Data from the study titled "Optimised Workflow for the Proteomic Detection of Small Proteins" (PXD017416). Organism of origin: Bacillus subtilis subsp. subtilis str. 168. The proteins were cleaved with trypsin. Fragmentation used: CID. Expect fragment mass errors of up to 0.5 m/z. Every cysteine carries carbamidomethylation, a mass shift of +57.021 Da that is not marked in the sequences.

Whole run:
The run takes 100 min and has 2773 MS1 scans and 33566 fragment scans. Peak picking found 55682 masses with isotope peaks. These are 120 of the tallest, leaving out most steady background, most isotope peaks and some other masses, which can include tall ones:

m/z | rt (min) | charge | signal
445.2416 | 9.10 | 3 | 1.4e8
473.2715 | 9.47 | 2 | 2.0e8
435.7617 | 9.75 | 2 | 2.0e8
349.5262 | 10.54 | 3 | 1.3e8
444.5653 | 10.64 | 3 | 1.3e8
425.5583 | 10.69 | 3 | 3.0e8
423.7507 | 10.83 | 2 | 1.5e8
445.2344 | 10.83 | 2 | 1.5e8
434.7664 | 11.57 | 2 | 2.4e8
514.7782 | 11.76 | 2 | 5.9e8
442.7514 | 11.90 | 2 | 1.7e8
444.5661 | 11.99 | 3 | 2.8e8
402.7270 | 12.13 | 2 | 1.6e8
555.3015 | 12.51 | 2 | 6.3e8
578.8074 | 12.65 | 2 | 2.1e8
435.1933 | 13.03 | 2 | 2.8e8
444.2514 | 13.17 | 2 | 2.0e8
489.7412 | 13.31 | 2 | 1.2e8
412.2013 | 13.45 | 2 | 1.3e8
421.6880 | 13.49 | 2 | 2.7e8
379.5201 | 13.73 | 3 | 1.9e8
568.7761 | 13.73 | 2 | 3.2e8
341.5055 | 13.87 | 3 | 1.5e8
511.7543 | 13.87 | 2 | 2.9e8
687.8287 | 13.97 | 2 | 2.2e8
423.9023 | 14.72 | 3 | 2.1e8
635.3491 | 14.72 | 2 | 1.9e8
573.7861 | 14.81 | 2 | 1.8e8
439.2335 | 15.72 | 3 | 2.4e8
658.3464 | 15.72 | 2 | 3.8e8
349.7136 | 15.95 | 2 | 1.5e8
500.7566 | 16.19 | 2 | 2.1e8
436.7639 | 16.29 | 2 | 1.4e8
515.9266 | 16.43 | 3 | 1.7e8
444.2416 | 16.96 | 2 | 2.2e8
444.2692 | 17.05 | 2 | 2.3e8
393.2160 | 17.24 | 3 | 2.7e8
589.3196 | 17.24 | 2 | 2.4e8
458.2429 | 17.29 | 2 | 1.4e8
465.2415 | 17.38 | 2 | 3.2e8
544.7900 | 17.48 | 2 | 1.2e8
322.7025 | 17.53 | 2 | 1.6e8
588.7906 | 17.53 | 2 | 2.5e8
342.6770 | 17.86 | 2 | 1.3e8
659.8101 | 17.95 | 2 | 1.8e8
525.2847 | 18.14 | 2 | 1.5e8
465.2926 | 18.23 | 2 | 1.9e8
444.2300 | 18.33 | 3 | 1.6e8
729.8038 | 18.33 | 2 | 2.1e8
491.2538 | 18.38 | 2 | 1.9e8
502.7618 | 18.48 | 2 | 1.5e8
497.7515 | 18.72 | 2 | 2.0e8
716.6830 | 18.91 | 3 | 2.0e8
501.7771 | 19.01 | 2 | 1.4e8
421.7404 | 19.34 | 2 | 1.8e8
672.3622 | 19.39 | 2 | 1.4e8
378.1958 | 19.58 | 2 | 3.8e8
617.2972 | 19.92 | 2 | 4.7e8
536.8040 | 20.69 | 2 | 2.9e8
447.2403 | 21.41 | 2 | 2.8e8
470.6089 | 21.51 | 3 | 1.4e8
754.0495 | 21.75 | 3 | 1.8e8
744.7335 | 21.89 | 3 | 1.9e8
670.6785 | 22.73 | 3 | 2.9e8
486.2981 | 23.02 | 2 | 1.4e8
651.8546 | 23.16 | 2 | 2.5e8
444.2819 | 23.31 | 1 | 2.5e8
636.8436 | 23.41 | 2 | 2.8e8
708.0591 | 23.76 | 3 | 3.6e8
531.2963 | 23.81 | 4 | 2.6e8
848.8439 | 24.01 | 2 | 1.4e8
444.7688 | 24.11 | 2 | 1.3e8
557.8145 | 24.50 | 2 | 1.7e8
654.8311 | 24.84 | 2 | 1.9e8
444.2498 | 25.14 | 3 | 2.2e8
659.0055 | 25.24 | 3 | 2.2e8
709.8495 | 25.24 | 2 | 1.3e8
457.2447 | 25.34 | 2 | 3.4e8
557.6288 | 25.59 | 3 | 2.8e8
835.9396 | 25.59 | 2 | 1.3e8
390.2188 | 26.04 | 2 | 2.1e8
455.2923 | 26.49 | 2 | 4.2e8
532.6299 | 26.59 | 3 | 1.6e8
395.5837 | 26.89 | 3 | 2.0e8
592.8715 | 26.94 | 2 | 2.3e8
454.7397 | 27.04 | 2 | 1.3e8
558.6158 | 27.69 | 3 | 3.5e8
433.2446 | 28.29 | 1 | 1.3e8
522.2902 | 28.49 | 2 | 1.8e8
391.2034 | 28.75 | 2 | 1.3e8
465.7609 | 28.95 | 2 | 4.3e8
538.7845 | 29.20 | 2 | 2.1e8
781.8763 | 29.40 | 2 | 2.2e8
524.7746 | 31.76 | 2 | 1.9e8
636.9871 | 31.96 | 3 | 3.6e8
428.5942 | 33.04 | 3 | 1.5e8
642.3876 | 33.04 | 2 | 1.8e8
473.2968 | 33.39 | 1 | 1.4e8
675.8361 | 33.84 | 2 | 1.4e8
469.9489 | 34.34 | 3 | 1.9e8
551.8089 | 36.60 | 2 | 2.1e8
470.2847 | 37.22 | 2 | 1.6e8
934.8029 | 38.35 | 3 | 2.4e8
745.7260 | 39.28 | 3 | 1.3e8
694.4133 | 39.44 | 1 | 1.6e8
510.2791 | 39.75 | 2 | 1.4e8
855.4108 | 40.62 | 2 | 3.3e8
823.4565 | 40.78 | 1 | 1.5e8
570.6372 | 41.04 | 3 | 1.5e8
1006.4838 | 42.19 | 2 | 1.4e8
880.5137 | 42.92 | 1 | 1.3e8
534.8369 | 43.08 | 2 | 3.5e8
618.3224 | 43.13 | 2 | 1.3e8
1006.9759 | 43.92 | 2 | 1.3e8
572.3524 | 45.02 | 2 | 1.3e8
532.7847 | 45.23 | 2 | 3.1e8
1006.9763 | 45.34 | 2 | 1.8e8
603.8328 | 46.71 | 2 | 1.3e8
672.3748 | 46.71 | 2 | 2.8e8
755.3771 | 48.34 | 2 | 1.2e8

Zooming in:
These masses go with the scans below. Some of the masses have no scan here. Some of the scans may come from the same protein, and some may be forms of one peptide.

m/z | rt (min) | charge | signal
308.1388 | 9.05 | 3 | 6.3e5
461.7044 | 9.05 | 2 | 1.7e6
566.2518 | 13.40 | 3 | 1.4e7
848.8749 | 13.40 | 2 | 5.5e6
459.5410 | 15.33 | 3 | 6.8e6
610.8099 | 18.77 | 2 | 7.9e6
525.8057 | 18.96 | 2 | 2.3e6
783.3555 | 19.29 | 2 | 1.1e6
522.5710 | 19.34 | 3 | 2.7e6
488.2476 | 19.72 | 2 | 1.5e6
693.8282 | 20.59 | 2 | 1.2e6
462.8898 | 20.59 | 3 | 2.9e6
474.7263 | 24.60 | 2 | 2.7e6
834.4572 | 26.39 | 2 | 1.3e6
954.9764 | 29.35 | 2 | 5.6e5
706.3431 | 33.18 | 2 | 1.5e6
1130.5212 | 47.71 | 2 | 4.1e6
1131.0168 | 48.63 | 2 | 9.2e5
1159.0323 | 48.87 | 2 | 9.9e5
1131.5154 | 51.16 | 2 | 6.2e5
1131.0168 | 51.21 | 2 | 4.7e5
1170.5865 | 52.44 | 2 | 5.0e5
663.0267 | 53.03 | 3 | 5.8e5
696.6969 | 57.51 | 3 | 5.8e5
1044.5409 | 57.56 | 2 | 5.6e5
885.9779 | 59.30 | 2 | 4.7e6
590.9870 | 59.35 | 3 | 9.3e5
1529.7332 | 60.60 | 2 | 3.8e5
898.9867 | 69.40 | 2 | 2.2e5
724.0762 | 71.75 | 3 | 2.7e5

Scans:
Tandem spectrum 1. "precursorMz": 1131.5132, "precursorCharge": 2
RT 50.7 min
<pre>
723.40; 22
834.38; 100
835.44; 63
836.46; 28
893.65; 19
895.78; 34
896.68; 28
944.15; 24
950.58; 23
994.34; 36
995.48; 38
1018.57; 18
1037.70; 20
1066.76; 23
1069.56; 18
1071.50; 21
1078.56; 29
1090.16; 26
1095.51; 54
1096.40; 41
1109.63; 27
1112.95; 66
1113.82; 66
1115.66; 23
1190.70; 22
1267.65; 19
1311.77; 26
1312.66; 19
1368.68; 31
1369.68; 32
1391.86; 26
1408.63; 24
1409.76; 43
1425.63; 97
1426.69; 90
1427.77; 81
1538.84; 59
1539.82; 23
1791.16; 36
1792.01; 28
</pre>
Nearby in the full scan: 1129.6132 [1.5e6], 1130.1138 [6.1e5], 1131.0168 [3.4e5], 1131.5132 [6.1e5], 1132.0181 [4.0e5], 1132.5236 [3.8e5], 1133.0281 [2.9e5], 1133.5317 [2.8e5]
Peak annotations: 723.40 b(6) | 834.38 y(8) | 835.44 y(8) isotope | 893.65 b(8) | 950.58 b(9) | 994.34 y(9) | 1037.70 b(10) | 1078.56 y(10)-NH3 | 1095.51 y(10) | 1096.40 y(10) isotope | 1267.65 b(12) | 1311.77 y(12) | 1312.66 y(12) isotope | 1368.68 y(13) | 1369.68 y(13) isotope | 1408.63 y(14)-NH3 | 1409.76 b(13)-H2O | 1425.63 y(14) | 1426.69 y(14) isotope | 1538.84 y(15) | 1539.82 y(15) isotope
Proposed peptide: GYFQ[Deamidated]LILGGSETCPSCQGTGK selected as M+1 - 0.90
From: Uncharacterized protein YuiA (yuiA, O32110)

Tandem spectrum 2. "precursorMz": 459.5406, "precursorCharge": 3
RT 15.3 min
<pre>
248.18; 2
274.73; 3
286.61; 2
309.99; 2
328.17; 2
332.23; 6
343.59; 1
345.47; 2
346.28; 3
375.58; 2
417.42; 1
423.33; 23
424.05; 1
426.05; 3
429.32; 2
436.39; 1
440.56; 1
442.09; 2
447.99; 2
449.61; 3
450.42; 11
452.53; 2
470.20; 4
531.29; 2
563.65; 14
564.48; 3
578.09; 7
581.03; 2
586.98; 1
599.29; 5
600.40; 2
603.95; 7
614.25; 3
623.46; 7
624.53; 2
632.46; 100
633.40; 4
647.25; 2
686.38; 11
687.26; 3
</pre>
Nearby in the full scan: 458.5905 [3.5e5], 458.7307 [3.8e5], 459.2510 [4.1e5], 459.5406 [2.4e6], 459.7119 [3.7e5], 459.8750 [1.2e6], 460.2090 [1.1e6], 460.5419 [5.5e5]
Peak annotations: 346.28 b(6)(2+) | 470.20 y(3) | 599.29 y(4) | 600.40 y(4) isotope | 603.95 y(9)(2+) | 632.46 y(10)(2+) | 686.38 y(5) | 687.26 y(5) isotope
Proposed peptide: IGRFGCSECYK - 0.99
From: Protein-arginine kinase activator protein (mcsA, P37569)

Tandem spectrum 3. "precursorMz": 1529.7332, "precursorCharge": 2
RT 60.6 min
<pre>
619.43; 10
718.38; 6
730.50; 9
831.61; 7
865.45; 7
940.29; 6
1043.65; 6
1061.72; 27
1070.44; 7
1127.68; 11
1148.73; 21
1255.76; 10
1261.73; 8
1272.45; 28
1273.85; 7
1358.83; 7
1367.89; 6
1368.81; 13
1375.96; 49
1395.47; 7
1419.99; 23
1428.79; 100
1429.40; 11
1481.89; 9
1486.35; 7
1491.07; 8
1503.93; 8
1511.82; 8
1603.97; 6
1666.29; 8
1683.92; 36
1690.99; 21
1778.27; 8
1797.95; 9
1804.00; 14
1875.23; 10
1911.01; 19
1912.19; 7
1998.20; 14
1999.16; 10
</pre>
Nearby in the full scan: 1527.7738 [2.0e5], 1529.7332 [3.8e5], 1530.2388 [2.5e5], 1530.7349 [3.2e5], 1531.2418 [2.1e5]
Peak annotations: 619.43 y(5) | 718.38 y(6) | 865.45 y(7) | 1043.65 y(9)-H2O | 1061.72 y(9) | 1127.68 b(12) | 1148.73 y(10) | 1255.76 b(14) | 1261.73 y(11) | 1272.45 y(25)(2+) | 1358.83 y(12)-NH3 | 1368.81 b(15) | 1375.96 y(12) | 1419.99 y(28)-H2O(2+) | 1428.79 y(28)(2+) | 1486.35 y(29)(2+) | 1491.07 y(13) | 1603.97 y(14) | 1683.92 b(18) | 1690.99 y(15) | 1797.95 b(19) | 1804.00 y(16) | 1875.23 y(17) | 1911.01 b(20) | 1912.19 b(20) isotope | 1998.20 b(21) | 1999.16 b(21) isotope
Proposed peptide: SDPTDGHGGFGVGALSLDNISPVFVDVEEK - 0.99
From: Uncharacterized protein YwhD (ywhD, P70996)

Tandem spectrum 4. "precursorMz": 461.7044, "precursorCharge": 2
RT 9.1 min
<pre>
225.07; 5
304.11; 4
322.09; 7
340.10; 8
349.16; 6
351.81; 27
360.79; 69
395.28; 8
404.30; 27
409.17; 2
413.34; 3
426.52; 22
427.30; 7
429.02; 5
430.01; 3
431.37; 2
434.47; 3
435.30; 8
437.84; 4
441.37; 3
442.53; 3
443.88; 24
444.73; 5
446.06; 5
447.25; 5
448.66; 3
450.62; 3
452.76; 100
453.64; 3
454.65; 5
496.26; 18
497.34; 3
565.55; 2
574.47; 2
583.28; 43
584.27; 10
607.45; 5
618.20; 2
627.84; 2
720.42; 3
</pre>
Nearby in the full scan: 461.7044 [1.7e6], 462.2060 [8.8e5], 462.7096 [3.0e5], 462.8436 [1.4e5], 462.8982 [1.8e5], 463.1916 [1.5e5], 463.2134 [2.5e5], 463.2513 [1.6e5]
Peak annotations: 322.09 b(3)-H2O | 340.10 b(3) | 349.16 y(3) | 351.81 y(6)-H2O(2+) | 360.79 y(6)(2+) | 395.28 y(7)-H2O(2+) | 404.30 y(7)(2+) | 409.17 b(4)-H2O | 452.76 parent-H2O(2+) | 496.26 y(4) | 497.34 y(4) isotope | 583.28 y(5) | 584.27 y(5) isotope | 720.42 y(6)
Proposed peptide: DSHSFSSR - 0.99
From: Uncharacterized protein YuiA (yuiA, O32110)

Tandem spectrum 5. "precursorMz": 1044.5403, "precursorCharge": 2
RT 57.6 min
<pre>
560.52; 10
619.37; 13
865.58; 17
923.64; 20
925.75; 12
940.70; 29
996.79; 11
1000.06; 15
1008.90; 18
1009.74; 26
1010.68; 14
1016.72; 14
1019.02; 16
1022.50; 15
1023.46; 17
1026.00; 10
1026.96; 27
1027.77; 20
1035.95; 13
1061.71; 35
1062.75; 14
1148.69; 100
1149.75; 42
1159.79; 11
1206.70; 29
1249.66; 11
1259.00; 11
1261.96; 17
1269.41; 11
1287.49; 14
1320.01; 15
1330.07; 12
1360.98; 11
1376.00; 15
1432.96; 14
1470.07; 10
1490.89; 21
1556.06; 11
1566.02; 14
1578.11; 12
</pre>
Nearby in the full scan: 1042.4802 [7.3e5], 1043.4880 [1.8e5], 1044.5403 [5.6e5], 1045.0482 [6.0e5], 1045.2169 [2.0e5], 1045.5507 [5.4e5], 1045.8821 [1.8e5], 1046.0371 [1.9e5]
Compared with scan 3, the neutral mass is about 970.39 Da lighter. Shared peaks include scan 3's y(5), y(7), y(9), y(10), y(11), y(12) and y(13). Shifted by that mass: that scan's b(20) to 940.70 (b(10) here).
Peak annotations: 619.37 y(5) | 865.58 y(7) | 923.64 b(10)-NH3 | 940.70 b(10) | 1009.74 b(11)-H2O | 1035.95 parent-H2O(2+) | 1061.71 y(9) | 1062.75 y(9) isotope | 1148.69 y(10) | 1149.75 y(10) isotope | 1206.70 b(13)-NH3 | 1261.96 y(11) | 1376.00 y(12) | 1470.07 b(15) | 1490.89 y(13)
Proposed peptide: GVGALSLDNISPVFVDVEEK - 0.90
From: Uncharacterized protein YwhD (ywhD, P70996)

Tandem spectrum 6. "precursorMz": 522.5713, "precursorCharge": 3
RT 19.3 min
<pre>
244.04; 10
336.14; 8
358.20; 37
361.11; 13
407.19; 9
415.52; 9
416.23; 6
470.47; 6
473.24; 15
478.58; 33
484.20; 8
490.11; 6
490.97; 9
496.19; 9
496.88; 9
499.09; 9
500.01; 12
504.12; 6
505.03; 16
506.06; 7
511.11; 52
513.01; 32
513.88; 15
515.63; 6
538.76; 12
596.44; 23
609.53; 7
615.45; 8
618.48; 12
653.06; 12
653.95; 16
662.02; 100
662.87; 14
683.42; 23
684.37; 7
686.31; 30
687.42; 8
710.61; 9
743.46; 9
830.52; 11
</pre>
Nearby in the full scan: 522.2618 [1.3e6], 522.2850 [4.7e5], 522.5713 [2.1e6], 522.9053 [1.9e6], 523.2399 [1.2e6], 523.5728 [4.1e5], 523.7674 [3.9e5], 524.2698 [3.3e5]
Peak annotations: 244.04 b(2) | 358.20 b(3)-NH3 | 470.47 y(8)(2+) | 490.11 b(4) | 496.19 b(8)(2+) | 538.76 y(9)(2+) | 596.44 y(10)(2+) | 618.48 b(10)(2+) | 653.95 b(11)(2+) | 662.02 y(11)(2+) | 710.61 b(12)(2+)
Proposed peptide: DQMDHLNHEDALK - 0.99
From: Uncharacterized protein YvyF (yvyF, P39807)

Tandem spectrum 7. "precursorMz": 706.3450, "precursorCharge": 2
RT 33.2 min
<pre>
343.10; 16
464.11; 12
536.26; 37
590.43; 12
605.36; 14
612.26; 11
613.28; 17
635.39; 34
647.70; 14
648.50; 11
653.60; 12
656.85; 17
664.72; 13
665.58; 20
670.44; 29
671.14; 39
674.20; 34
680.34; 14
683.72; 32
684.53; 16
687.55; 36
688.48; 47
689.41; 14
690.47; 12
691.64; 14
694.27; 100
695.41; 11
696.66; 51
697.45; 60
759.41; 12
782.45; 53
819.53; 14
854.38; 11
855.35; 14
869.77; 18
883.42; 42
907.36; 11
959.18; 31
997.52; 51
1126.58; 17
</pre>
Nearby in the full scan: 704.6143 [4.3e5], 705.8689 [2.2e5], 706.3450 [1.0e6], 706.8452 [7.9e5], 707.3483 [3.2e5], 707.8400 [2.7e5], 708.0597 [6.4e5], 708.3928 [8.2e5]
Peak annotations: 536.26 y(4) | 612.26 b(6)-H2O | 613.28 b(6)-NH3 | 635.39 y(5) | 656.85 y(11)(2+) | 697.45 parent-H2O(2+) | 759.41 b(7)-H2O | 782.45 y(6) | 883.42 y(7) | 997.52 y(8) | 1126.58 y(9)
Proposed peptide: VGEENTFVM[Oxidation]LEK - 0.99
From: Putative monooxygenase YcnE (ycnE, P94425)

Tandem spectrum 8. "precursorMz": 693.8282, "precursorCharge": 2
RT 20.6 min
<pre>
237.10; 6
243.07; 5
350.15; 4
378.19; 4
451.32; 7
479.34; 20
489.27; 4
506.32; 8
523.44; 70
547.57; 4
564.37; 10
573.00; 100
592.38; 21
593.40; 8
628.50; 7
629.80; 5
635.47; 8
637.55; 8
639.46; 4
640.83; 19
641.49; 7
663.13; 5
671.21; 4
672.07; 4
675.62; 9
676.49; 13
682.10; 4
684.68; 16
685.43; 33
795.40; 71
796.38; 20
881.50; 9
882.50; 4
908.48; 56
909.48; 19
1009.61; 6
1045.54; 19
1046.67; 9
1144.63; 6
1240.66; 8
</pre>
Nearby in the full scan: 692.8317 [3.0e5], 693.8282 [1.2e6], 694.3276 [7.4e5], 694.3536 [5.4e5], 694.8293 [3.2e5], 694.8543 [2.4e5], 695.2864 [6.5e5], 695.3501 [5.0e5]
Peak annotations: 243.07 b(2) | 378.19 y(3) | 451.32 a(4) | 479.34 b(4) | 489.27 y(4)-NH3 | 506.32 y(4) | 523.44 y(8)(2+) | 573.00 y(9)(2+) | 592.38 b(5) | 593.40 b(5) isotope | 628.50 y(10)-H2O(2+) | 635.47 y(5) | 637.55 y(10)(2+) | 684.68 parent-H2O(2+) | 795.40 y(6) | 796.38 y(6) isotope | 881.50 b(7) | 882.50 b(7) isotope | 908.48 y(7) | 909.48 y(7) isotope | 1009.61 b(8) | 1045.54 y(8) | 1046.67 y(8) isotope | 1144.63 y(9) | 1240.66 b(10)
Proposed peptide: IEVHICEQCAK - 0.99
From: Protein-arginine kinase activator protein (mcsA, P37569)

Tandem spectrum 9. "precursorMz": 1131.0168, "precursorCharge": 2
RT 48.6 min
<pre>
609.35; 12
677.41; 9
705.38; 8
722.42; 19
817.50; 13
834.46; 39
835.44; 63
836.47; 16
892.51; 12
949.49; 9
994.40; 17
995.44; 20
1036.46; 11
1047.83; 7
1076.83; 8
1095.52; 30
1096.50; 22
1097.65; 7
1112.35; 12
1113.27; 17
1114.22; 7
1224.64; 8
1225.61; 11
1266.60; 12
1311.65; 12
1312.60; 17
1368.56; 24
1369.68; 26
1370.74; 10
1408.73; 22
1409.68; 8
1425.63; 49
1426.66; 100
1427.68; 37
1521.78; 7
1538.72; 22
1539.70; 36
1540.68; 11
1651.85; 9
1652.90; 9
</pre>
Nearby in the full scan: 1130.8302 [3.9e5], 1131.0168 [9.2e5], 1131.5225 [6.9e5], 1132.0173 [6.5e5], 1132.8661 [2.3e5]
Peak annotations: 609.35 b(5) | 705.38 b(6)-NH3 | 722.42 b(6) | 817.50 b(7)-H2O | 834.46 y(8) | 835.44 b(7) | 836.47 b(7) isotope | 892.51 b(8) | 949.49 b(9) | 994.40 y(9) | 1036.46 b(10) | 1095.52 y(10) | 1096.50 y(10) isotope | 1224.64 y(11) | 1266.60 b(12) | 1311.65 y(12) | 1368.56 y(13) | 1408.73 b(13)-H2O | 1425.63 y(14) | 1426.66 b(13) | 1427.68 b(13) isotope | 1521.78 y(15)-NH3 | 1538.72 y(15) | 1651.85 y(16) | 1652.90 y(16) isotope
Proposed peptide: GYFQLILGGSETCPSCQGTGK selected as M+1 - 0.90
From: Uncharacterized protein YuiA (yuiA, O32110)

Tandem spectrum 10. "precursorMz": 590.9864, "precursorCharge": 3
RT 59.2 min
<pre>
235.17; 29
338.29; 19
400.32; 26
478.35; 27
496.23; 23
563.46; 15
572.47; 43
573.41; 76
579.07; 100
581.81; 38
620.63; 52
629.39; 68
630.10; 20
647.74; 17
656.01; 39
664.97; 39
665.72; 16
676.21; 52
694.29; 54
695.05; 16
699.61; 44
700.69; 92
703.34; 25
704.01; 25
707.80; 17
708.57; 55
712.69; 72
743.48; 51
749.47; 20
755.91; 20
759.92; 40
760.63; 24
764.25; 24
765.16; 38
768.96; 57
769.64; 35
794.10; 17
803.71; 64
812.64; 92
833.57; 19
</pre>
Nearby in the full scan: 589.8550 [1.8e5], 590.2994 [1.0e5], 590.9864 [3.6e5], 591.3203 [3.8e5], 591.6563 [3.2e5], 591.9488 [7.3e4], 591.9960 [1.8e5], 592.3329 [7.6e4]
Peak annotations: 235.17 y(2) | 338.29 b(3)-H2O | 496.23 b(5)-H2O | 629.39 y(11)(2+) | 647.74 b(12)(2+) | 664.97 y(12)(2+) | 703.34 b(13)-H2O(2+) | 708.57 y(13)(2+) | 712.69 b(13)(2+) | 755.91 y(14)-H2O(2+) | 765.16 y(14)(2+) | 768.96 b(14)(2+) | 812.64 b(15)(2+) | 833.57 y(7)
Proposed peptide: ELLSAPLDVVRTELSE - 0.99
From: Putative monooxygenase YcnE (ycnE, P94425)

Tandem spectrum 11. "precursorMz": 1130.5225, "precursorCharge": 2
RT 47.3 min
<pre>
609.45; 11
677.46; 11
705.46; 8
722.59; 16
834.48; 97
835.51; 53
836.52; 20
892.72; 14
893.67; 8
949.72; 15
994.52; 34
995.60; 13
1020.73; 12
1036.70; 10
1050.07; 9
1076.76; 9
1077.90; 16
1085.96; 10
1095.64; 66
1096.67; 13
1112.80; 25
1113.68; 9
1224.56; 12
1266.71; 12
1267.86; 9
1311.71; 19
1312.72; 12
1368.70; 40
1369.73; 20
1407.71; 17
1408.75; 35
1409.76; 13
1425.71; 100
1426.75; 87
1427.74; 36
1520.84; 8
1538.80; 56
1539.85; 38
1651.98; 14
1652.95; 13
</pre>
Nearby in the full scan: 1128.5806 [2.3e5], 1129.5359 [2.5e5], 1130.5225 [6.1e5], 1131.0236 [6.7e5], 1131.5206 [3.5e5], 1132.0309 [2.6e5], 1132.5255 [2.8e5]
Peak annotations: 609.45 b(5) | 705.46 b(6)-NH3 | 722.59 b(6) | 834.48 y(8) | 835.51 y(8) isotope | 892.72 b(8) | 893.67 b(8) isotope | 949.72 b(9) | 994.52 y(9) | 995.60 y(9) isotope | 1020.73 y(19)(2+) | 1036.70 b(10) | 1095.64 y(10) | 1096.67 y(10) isotope | 1224.56 y(11) | 1266.71 b(12) | 1267.86 b(12) isotope | 1311.71 y(12) | 1312.72 y(12) isotope | 1368.70 y(13) | 1369.73 y(13) isotope | 1407.71 y(14)-H2O | 1408.75 b(13)-H2O | 1425.71 y(14) | 1520.84 y(15)-H2O | 1538.80 y(15) | 1539.85 y(15) isotope | 1651.98 y(16) | 1652.95 y(16) isotope
Proposed peptide: GYFQLILGGSETCPSCQGTGK - 0.99
From: Uncharacterized protein YuiA (yuiA, O32110)

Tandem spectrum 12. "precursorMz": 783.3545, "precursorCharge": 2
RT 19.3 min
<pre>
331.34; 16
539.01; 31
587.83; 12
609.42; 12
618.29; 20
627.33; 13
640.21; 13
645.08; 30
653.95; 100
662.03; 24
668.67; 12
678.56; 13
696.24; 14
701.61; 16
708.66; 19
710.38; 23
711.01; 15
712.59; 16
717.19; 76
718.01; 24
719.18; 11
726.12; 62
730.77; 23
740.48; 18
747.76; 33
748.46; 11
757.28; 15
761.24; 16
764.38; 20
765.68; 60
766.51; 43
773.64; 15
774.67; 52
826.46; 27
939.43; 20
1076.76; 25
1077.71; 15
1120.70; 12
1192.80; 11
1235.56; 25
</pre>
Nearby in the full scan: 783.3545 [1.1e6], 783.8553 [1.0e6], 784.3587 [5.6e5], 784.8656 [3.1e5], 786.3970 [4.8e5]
The same neutral mass as scan 6, at another charge and at about the same time. Recurring here: scan 6's b(10)(2+), b(11)(2+), b(12)(2+), y(9)(2+) and y(11)(2+).
Peak annotations: 331.34 y(3) | 539.01 y(9)(2+) | 618.29 b(10)(2+) | 627.33 b(5) | 653.95 b(11)(2+) | 662.03 y(11)(2+) | 710.38 b(12)(2+) | 712.59 y(6) | 726.12 y(12)(2+) | 740.48 b(6) | 774.67 parent-H2O(2+) | 826.46 y(7) | 939.43 y(8) | 1076.76 y(9) | 1077.71 y(9) isotope | 1120.70 b(9) | 1235.56 b(10)
Proposed peptide: DQMDHLNHEDALK - 0.99
From: Uncharacterized protein YvyF (yvyF, P39807)

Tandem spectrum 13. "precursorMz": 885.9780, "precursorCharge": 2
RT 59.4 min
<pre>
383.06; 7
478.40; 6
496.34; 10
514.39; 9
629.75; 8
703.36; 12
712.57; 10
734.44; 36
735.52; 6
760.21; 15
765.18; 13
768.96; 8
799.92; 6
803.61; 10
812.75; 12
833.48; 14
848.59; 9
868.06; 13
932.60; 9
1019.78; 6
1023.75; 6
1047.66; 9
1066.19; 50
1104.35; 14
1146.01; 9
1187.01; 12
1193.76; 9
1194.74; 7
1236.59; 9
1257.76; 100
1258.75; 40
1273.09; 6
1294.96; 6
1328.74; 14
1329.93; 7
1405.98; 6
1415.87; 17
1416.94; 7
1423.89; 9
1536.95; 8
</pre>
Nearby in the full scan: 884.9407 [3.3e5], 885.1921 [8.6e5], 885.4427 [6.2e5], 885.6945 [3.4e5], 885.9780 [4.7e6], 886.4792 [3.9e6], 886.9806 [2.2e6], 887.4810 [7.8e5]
Same neutral mass as scan 10, at another charge and at about the same time. Shared peaks include scan 10's b(13)(2+), b(14)(2+), y(7), y(11)(2+) and y(14)(2+).
Peak annotations: 496.34 b(5)-H2O | 514.39 b(5) | 629.75 y(11)(2+) | 712.57 b(13)(2+) | 734.44 y(6) | 735.52 y(6) isotope | 765.18 y(14)(2+) | 768.96 b(14)(2+) | 812.75 b(15)(2+) or y(15)-H2O(2+) | 833.48 y(7) | 932.60 y(8) | 1019.78 b(10)-H2O | 1047.66 y(9) | 1193.76 b(11) | 1194.74 b(11) isotope | 1257.76 y(11) | 1258.75 y(11) isotope | 1294.96 b(12) | 1328.74 y(12) | 1329.93 y(12) isotope | 1405.98 b(13)-H2O | 1415.87 y(13) | 1416.94 y(13) isotope | 1423.89 b(13) | 1536.95 b(14)
Proposed peptide: ELLSAPLDVVRTELSE - 0.99
From: Putative monooxygenase YcnE (ycnE, P94425)

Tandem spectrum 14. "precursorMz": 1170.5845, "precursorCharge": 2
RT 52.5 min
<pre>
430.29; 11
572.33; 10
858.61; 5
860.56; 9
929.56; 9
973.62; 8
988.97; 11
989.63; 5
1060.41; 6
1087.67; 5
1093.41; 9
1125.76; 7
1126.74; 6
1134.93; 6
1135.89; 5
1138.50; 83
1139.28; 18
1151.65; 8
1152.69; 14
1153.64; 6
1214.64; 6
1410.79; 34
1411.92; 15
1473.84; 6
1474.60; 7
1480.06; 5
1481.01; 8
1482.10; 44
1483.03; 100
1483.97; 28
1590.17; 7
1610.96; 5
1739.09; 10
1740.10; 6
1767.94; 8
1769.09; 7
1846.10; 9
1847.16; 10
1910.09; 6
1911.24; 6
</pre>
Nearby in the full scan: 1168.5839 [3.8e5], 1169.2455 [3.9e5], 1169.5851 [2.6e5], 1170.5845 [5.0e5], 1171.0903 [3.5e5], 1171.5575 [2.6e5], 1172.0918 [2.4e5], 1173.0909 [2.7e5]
Peak annotations: 572.33 y(5) | 858.61 b(8) | 860.56 y(8) | 929.56 b(9) | 973.62 y(9) | 1125.76 b(11) | 1126.74 b(11) isotope | 1214.64 y(11) | 1410.79 y(13) | 1411.92 y(13) isotope | 1480.06 b(14) | 1482.10 y(14) | 1610.96 y(15) | 1739.09 y(17) | 1767.94 b(17) | 1769.09 b(17) isotope
Proposed peptide: CLVDIGAEAPVQIICGAPNVDK selected as M+1 - 0.70
From: Phenylalanine--tRNA ligase beta subunit (pheT, P17922), if the peptide is right

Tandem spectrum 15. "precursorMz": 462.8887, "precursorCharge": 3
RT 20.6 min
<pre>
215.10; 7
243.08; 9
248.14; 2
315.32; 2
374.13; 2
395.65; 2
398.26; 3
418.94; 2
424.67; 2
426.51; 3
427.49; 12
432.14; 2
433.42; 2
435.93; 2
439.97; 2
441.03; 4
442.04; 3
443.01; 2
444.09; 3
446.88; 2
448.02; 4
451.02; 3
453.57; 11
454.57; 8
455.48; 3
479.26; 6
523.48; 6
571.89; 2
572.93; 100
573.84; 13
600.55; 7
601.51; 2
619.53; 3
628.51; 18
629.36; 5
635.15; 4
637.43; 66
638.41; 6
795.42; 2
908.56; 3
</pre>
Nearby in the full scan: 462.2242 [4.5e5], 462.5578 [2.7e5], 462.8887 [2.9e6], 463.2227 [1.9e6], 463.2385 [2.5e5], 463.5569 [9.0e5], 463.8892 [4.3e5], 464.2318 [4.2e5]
The same neutral mass as scan 8, at another charge and at about the same time. The peaks in common include scan 8's b(2), b(4), y(5), y(6), y(7), y(8)(2+), y(9)(2+) and y(10)(2+).
Peak annotations: 215.10 a(2) | 243.08 b(2) | 398.26 y(6)(2+) | 479.26 b(4) | 523.48 y(8)(2+) | 572.93 y(9)(2+) | 628.51 y(10)-H2O(2+) | 635.15 y(5) | 637.43 y(10)(2+) | 795.42 y(6) | 908.56 y(7)
Proposed peptide: IEVHICEQCAK - 0.99
From: Protein-arginine kinase activator protein (mcsA, P37569)

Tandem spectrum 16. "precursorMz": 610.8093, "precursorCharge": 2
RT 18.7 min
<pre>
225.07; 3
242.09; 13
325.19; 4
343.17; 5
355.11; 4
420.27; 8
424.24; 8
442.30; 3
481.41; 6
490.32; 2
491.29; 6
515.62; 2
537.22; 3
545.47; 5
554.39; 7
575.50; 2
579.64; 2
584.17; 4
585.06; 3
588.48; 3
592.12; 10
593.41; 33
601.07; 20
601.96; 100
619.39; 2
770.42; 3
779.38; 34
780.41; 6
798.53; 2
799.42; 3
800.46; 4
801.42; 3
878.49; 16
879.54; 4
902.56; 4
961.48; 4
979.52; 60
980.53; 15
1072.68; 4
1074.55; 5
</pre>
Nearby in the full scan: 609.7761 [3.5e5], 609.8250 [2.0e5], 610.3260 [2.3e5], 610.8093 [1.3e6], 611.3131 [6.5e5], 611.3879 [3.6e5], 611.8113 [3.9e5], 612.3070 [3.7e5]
Peak annotations: 225.07 b(2)-NH3 | 242.09 b(2) | 325.19 b(3)-H2O | 343.17 b(3) | 420.27 y(3) | 424.24 b(4)-H2O | 442.30 b(4) | 490.32 y(8)(2+) | 491.29 y(4) | 554.39 y(9)(2+) | 601.96 parent-H2O(2+) | 619.39 y(5) | 779.38 y(6) | 780.41 y(6) isotope | 801.42 b(7) | 878.49 y(7) | 879.54 y(7) isotope | 979.52 y(8) | 980.53 y(8) isotope | 1074.55 b(9)
Proposed peptide: LQTVCQACIK - 0.99
From: Uncharacterized protein YvyF (yvyF, P39807)

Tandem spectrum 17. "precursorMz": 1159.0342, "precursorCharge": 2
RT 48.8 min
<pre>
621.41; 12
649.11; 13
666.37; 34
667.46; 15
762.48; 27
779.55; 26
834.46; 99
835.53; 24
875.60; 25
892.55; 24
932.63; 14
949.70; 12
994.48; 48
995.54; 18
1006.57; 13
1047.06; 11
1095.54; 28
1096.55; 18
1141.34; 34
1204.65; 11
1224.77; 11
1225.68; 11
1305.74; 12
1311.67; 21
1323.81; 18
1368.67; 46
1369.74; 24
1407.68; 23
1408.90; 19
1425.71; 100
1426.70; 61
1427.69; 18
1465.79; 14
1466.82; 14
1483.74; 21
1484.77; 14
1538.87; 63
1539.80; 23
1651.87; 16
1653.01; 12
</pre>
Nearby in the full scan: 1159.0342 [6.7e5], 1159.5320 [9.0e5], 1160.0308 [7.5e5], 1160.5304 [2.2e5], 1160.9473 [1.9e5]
Peak annotations: no ion series assigned
Proposed peptide: none found

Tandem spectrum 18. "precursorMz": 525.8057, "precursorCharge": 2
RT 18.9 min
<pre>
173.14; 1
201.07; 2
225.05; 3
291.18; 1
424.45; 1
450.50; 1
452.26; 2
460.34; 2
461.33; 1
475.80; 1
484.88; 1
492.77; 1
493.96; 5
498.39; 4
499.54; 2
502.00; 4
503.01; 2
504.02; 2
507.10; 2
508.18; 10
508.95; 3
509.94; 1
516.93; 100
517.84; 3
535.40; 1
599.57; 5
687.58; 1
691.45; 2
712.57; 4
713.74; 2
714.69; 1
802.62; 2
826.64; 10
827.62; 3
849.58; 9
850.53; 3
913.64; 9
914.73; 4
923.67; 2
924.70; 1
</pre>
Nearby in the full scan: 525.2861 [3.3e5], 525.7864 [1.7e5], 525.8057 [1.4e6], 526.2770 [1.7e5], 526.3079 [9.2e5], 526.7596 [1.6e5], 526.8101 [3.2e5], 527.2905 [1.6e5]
Peak annotations: 225.05 b(2) | 452.26 b(4) | 498.39 y(4) | 516.93 parent-H2O(2+) | 599.57 y(5) | 712.57 y(6) | 713.74 y(6) isotope | 826.64 y(7) | 827.62 y(7) isotope | 913.64 y(8) | 914.73 y(8) isotope
Proposed peptide: HSNITPILR - 0.99
From: Protein-arginine kinase activator protein (mcsA, P37569)

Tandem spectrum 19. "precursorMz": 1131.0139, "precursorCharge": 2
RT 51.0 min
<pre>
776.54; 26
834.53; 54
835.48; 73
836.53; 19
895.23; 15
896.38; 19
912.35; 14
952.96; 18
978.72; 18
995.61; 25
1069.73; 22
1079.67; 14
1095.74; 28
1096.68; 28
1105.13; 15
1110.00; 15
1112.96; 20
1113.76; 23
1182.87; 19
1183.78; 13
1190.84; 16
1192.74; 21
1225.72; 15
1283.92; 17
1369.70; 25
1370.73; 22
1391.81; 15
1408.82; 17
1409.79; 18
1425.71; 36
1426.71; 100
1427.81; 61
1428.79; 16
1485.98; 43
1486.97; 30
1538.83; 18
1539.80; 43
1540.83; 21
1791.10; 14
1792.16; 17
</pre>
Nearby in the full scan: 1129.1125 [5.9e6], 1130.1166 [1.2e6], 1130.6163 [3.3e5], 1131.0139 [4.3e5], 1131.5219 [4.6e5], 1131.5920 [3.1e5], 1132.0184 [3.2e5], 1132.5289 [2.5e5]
Peak annotations: 835.48 y(8) | 836.53 y(8) isotope | 995.61 y(9) | 1096.68 y(10) | 1225.72 y(11) | 1369.70 y(13) | 1370.73 y(13) isotope | 1408.82 b(13)-H2O | 1409.79 b(13)-NH3 or y(14)-NH3 | 1426.71 y(14) | 1427.81 y(14) isotope | 1539.80 y(15) | 1540.83 y(15) isotope
Proposed peptide: GYFQLILGGSETCPSCQ[Deamidated]GTGK - 0.15; GYFQ[Deamidated]LILGGSETCPSCQGTGK - 0.15; GYFQLILGGSETCPSCQGTGK selected as M+1 - 0.05
From: Uncharacterized protein YuiA (yuiA, O32110), if the peptide is right

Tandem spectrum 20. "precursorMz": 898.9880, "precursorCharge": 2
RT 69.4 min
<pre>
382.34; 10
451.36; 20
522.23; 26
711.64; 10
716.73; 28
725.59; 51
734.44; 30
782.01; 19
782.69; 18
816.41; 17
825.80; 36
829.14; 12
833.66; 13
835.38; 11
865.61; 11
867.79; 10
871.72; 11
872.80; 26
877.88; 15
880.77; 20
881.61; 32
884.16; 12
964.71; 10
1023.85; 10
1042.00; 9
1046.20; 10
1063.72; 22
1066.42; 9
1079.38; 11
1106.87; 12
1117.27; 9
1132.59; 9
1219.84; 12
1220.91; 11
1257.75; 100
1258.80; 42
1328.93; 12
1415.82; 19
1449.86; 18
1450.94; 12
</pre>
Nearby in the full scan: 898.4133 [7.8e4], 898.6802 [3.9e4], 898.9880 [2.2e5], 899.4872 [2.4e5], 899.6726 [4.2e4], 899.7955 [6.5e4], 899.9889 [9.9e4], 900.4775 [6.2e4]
Relative to scan 13, the neutral mass is about 26.02 Da heavier. Recurring here: scan 13's y(6), y(7), y(11), y(12) and y(13). Moved by the same mass, divided by the ion's charge: scan 13's b(11) to 1219.84, b(13) to 1449.86, b(13)(2+) to 725.59, b(14)(2+) to 782.01.
Peak annotations: 382.34 b(3) | 451.36 b(4)-H2O | 725.59 b(13)(2+) | 734.44 y(6) | 782.01 b(14)(2+) | 825.80 b(15)(2+) | 833.66 y(7) | 865.61 b(8) | 964.71 b(9) | 1063.72 b(10) | 1219.84 b(11) | 1220.91 b(11) isotope | 1257.75 y(11) | 1258.80 y(11) isotope | 1328.93 y(12) | 1415.82 y(13) | 1449.86 b(13) | 1450.94 b(13) isotope
Proposed peptide: [Delta:H(2)C(2)]-ELLSAPLDVVRTELSE - 0.85
From: Putative monooxygenase YcnE (ycnE, P94425)

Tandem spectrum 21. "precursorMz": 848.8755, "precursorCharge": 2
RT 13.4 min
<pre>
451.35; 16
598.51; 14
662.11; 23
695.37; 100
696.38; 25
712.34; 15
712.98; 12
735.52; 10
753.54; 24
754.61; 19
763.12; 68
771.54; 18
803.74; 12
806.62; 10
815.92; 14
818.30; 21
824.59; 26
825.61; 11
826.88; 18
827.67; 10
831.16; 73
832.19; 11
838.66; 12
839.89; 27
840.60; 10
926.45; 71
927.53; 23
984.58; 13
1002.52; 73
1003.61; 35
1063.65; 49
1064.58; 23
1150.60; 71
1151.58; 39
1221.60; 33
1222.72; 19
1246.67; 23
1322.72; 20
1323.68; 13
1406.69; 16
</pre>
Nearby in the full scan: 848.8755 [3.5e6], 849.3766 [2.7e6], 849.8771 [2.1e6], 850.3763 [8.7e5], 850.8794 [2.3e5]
Peak annotations: 451.35 y(4) | 598.51 y(5) | 662.11 y(12)(2+) | 695.37 y(6) | 696.38 y(6) isotope | 712.34 y(13)(2+) | 753.54 b(8)-H2O | 763.12 y(14)(2+) | 771.54 b(8) | 824.59 b(9)-H2O | 825.61 b(9)-H2O isotope | 839.89 parent-H2O(2+) | 926.45 y(8) | 927.53 y(8) isotope | 984.58 b(10)-H2O | 1002.52 b(10) | 1003.61 b(10) isotope | 1063.65 y(9) | 1064.58 y(9) isotope | 1150.60 y(10) | 1151.58 y(10) isotope | 1221.60 y(11) | 1222.72 y(11) isotope | 1246.67 b(12) | 1322.72 y(12) | 1323.68 y(12) isotope | 1406.69 b(13)
Proposed peptide: TATTTASHACPFCSGK - 0.99
From: Uncharacterized protein YuiA (yuiA, O32110)

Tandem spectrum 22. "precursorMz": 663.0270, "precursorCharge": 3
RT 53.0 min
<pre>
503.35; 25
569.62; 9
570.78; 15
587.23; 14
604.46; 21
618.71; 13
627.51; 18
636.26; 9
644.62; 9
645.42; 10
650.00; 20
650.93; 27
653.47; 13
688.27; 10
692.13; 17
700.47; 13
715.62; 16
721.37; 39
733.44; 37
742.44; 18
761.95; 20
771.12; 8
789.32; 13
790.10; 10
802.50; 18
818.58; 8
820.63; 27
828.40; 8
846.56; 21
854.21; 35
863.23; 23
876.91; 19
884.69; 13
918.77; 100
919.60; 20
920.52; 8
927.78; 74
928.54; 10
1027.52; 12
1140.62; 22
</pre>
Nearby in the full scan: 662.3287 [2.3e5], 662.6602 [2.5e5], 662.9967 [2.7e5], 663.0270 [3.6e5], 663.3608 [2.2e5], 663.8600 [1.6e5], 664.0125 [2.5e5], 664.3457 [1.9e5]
Peak annotations: 587.23 b(5) | 644.62 y(11)(2+) | 700.47 b(6) or b(12)(2+) | 828.40 b(7) or y(7)-H2O | 846.56 y(7)
Proposed peptide: TQTQQLKLSIEEDVLNK - 0.30; VEAKEIGADVQKDGTVTVK - 0.10
From: Phenylalanine--tRNA ligase beta subunit-related protein (QL281_13990, A0AAQ3ET59), if the peptide is right

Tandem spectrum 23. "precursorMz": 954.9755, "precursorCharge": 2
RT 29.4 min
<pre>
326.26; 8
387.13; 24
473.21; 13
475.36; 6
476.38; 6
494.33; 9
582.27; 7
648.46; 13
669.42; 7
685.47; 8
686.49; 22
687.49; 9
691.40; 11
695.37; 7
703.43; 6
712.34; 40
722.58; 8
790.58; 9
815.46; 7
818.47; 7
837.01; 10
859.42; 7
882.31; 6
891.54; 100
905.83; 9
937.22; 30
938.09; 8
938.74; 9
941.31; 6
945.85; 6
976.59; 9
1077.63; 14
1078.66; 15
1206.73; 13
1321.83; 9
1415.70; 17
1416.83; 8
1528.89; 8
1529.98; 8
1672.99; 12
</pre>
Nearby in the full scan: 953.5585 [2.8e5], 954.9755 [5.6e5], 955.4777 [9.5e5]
Peak annotations: 475.36 b(4) | 476.38 y(4)-H2O | 494.33 y(4) | 691.40 y(6)-H2O | 941.31 b(8)-H2O | 945.85 parent-H2O(2+) | 1321.83 y(11) | 1415.70 b(12) | 1416.83 b(12) isotope | 1528.89 b(13) | 1529.98 b(13) isotope
Proposed peptide: TMQNLEIELQSQLSM[Oxidation]K - 0.35
From: Keratin, type I cytoskeletal 14 (KRT14, P02533, Homo sapiens) (or a close relative), a common contaminant, if the peptide is right

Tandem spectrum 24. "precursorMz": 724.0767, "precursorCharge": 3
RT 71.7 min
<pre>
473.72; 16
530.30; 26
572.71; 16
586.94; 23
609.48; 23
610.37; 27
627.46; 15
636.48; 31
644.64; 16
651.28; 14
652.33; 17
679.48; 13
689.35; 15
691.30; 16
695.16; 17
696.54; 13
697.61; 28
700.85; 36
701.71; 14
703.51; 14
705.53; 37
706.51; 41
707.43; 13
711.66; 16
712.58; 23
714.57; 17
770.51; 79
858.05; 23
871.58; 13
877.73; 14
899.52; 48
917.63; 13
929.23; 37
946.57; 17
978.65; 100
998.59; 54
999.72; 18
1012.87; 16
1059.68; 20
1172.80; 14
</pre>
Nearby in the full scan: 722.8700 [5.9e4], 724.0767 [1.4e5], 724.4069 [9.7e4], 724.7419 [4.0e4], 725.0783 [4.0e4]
Peak annotations: 473.72 b(8)(2+) | 530.30 b(9)(2+) | 586.94 b(10)(2+) | 627.46 b(11)-H2O(2+) | 636.48 b(11)(2+) | 691.30 b(6) or y(12)(2+) | 700.85 b(12)(2+) | 770.51 y(7) | 871.58 y(15)(2+) | 899.52 y(8) | 929.23 y(16)(2+) | 946.57 b(8) | 978.65 y(17)(2+) | 998.59 y(9) | 999.72 y(9) isotope | 1012.87 b(18)(2+) | 1059.68 b(9) | 1172.80 b(10)
Proposed peptide: LTVDDFVRILVEPDNALLK - 0.99
From: ATP-dependent protease ATPase subunit ClpY (clpY, P39778)

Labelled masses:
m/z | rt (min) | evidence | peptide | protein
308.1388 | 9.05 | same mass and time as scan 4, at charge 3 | DSHSFSSR | yuiA
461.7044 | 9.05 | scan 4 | DSHSFSSR | yuiA
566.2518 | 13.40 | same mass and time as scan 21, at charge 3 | TATTTASHACPFCSGK | yuiA
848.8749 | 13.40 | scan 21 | TATTTASHACPFCSGK | yuiA
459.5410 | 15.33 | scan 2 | IGRFGCSECYK | mcsA
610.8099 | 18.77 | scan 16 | LQTVCQACIK | yvyF
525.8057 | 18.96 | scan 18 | HSNITPILR | mcsA
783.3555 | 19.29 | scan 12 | DQMDHLNHEDALK | yvyF
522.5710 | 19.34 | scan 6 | DQMDHLNHEDALK | yvyF
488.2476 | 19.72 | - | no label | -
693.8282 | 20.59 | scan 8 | IEVHICEQCAK | mcsA
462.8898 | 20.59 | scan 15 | IEVHICEQCAK | mcsA
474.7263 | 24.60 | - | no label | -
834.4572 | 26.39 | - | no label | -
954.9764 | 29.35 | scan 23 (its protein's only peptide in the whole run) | TMQNLEIELQSQLSM[Oxidation]K (only a guess) | KRT14 of Homo sapiens (or a close relative), a contaminant, if the peptide is right (rests on one peptide)
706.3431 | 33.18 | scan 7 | VGEENTFVM[Oxidation]LEK | ycnE
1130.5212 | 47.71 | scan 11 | GYFQLILGGSETCPSCQGTGK | yuiA
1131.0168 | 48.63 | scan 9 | GYFQLILGGSETCPSCQGTGK selected as M+1 | yuiA
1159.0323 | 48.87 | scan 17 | no label | -
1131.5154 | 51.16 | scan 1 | GYFQ[Deamidated]LILGGSETCPSCQGTGK selected as M+1 | yuiA
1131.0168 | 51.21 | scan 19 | GYFQLILGGSETCPSCQ[Deamidated]GTGK (only a guess) | yuiA, if the peptide is right
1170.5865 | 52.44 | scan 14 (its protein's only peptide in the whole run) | CLVDIGAEAPVQIICGAPNVDK selected as M+1 (uncertain) | pheT, if the peptide is right (rests on one peptide)
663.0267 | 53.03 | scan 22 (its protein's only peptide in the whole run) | TQTQQLKLSIEEDVLNK (only a guess) | Phenylalanine--tRNA ligase beta subunit-related protein (A0AAQ3ET59), if the peptide is right (rests on one peptide)
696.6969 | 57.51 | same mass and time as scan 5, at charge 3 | GVGALSLDNISPVFVDVEEK | ywhD
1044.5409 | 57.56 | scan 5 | GVGALSLDNISPVFVDVEEK | ywhD
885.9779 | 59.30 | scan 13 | ELLSAPLDVVRTELSE | ycnE
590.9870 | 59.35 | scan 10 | ELLSAPLDVVRTELSE | ycnE
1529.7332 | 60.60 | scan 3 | SDPTDGHGGFGVGALSLDNISPVFVDVEEK | ywhD
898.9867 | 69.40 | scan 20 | [Delta:H(2)C(2)]-ELLSAPLDVVRTELSE | ycnE
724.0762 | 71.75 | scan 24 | LTVDDFVRILVEPDNALLK | clpY

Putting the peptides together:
- Scans 1, 4, 9, 11 and 21: 3 peptides of Uncharacterized protein YuiA (yuiA, O32110). These scans cover residues 3-47 of its 47 residues. Scan 19 may belong here too.
- Scans 2, 8, 15 and 18: 3 peptides of Protein-arginine kinase activator protein (mcsA, P37569). These scans cover residues 24-34, 94-104 and 107-115 of its 185 residues.
- Scans 3 and 5: 2 peptides of Uncharacterized protein YwhD (ywhD, P70996). These scans cover residues 16-45 of its 172 residues.
- Scans 6, 12 and 16: 2 peptides of Uncharacterized protein YvyF (yvyF, P39807). These scans cover residues 19-28 and 108-120 of its 139 residues.
- Scans 7, 10, 13 and 20: 2 peptides of Putative monooxygenase YcnE (ycnE, P94425). These scans cover residues 44-55 and 80-95 of its 95 residues.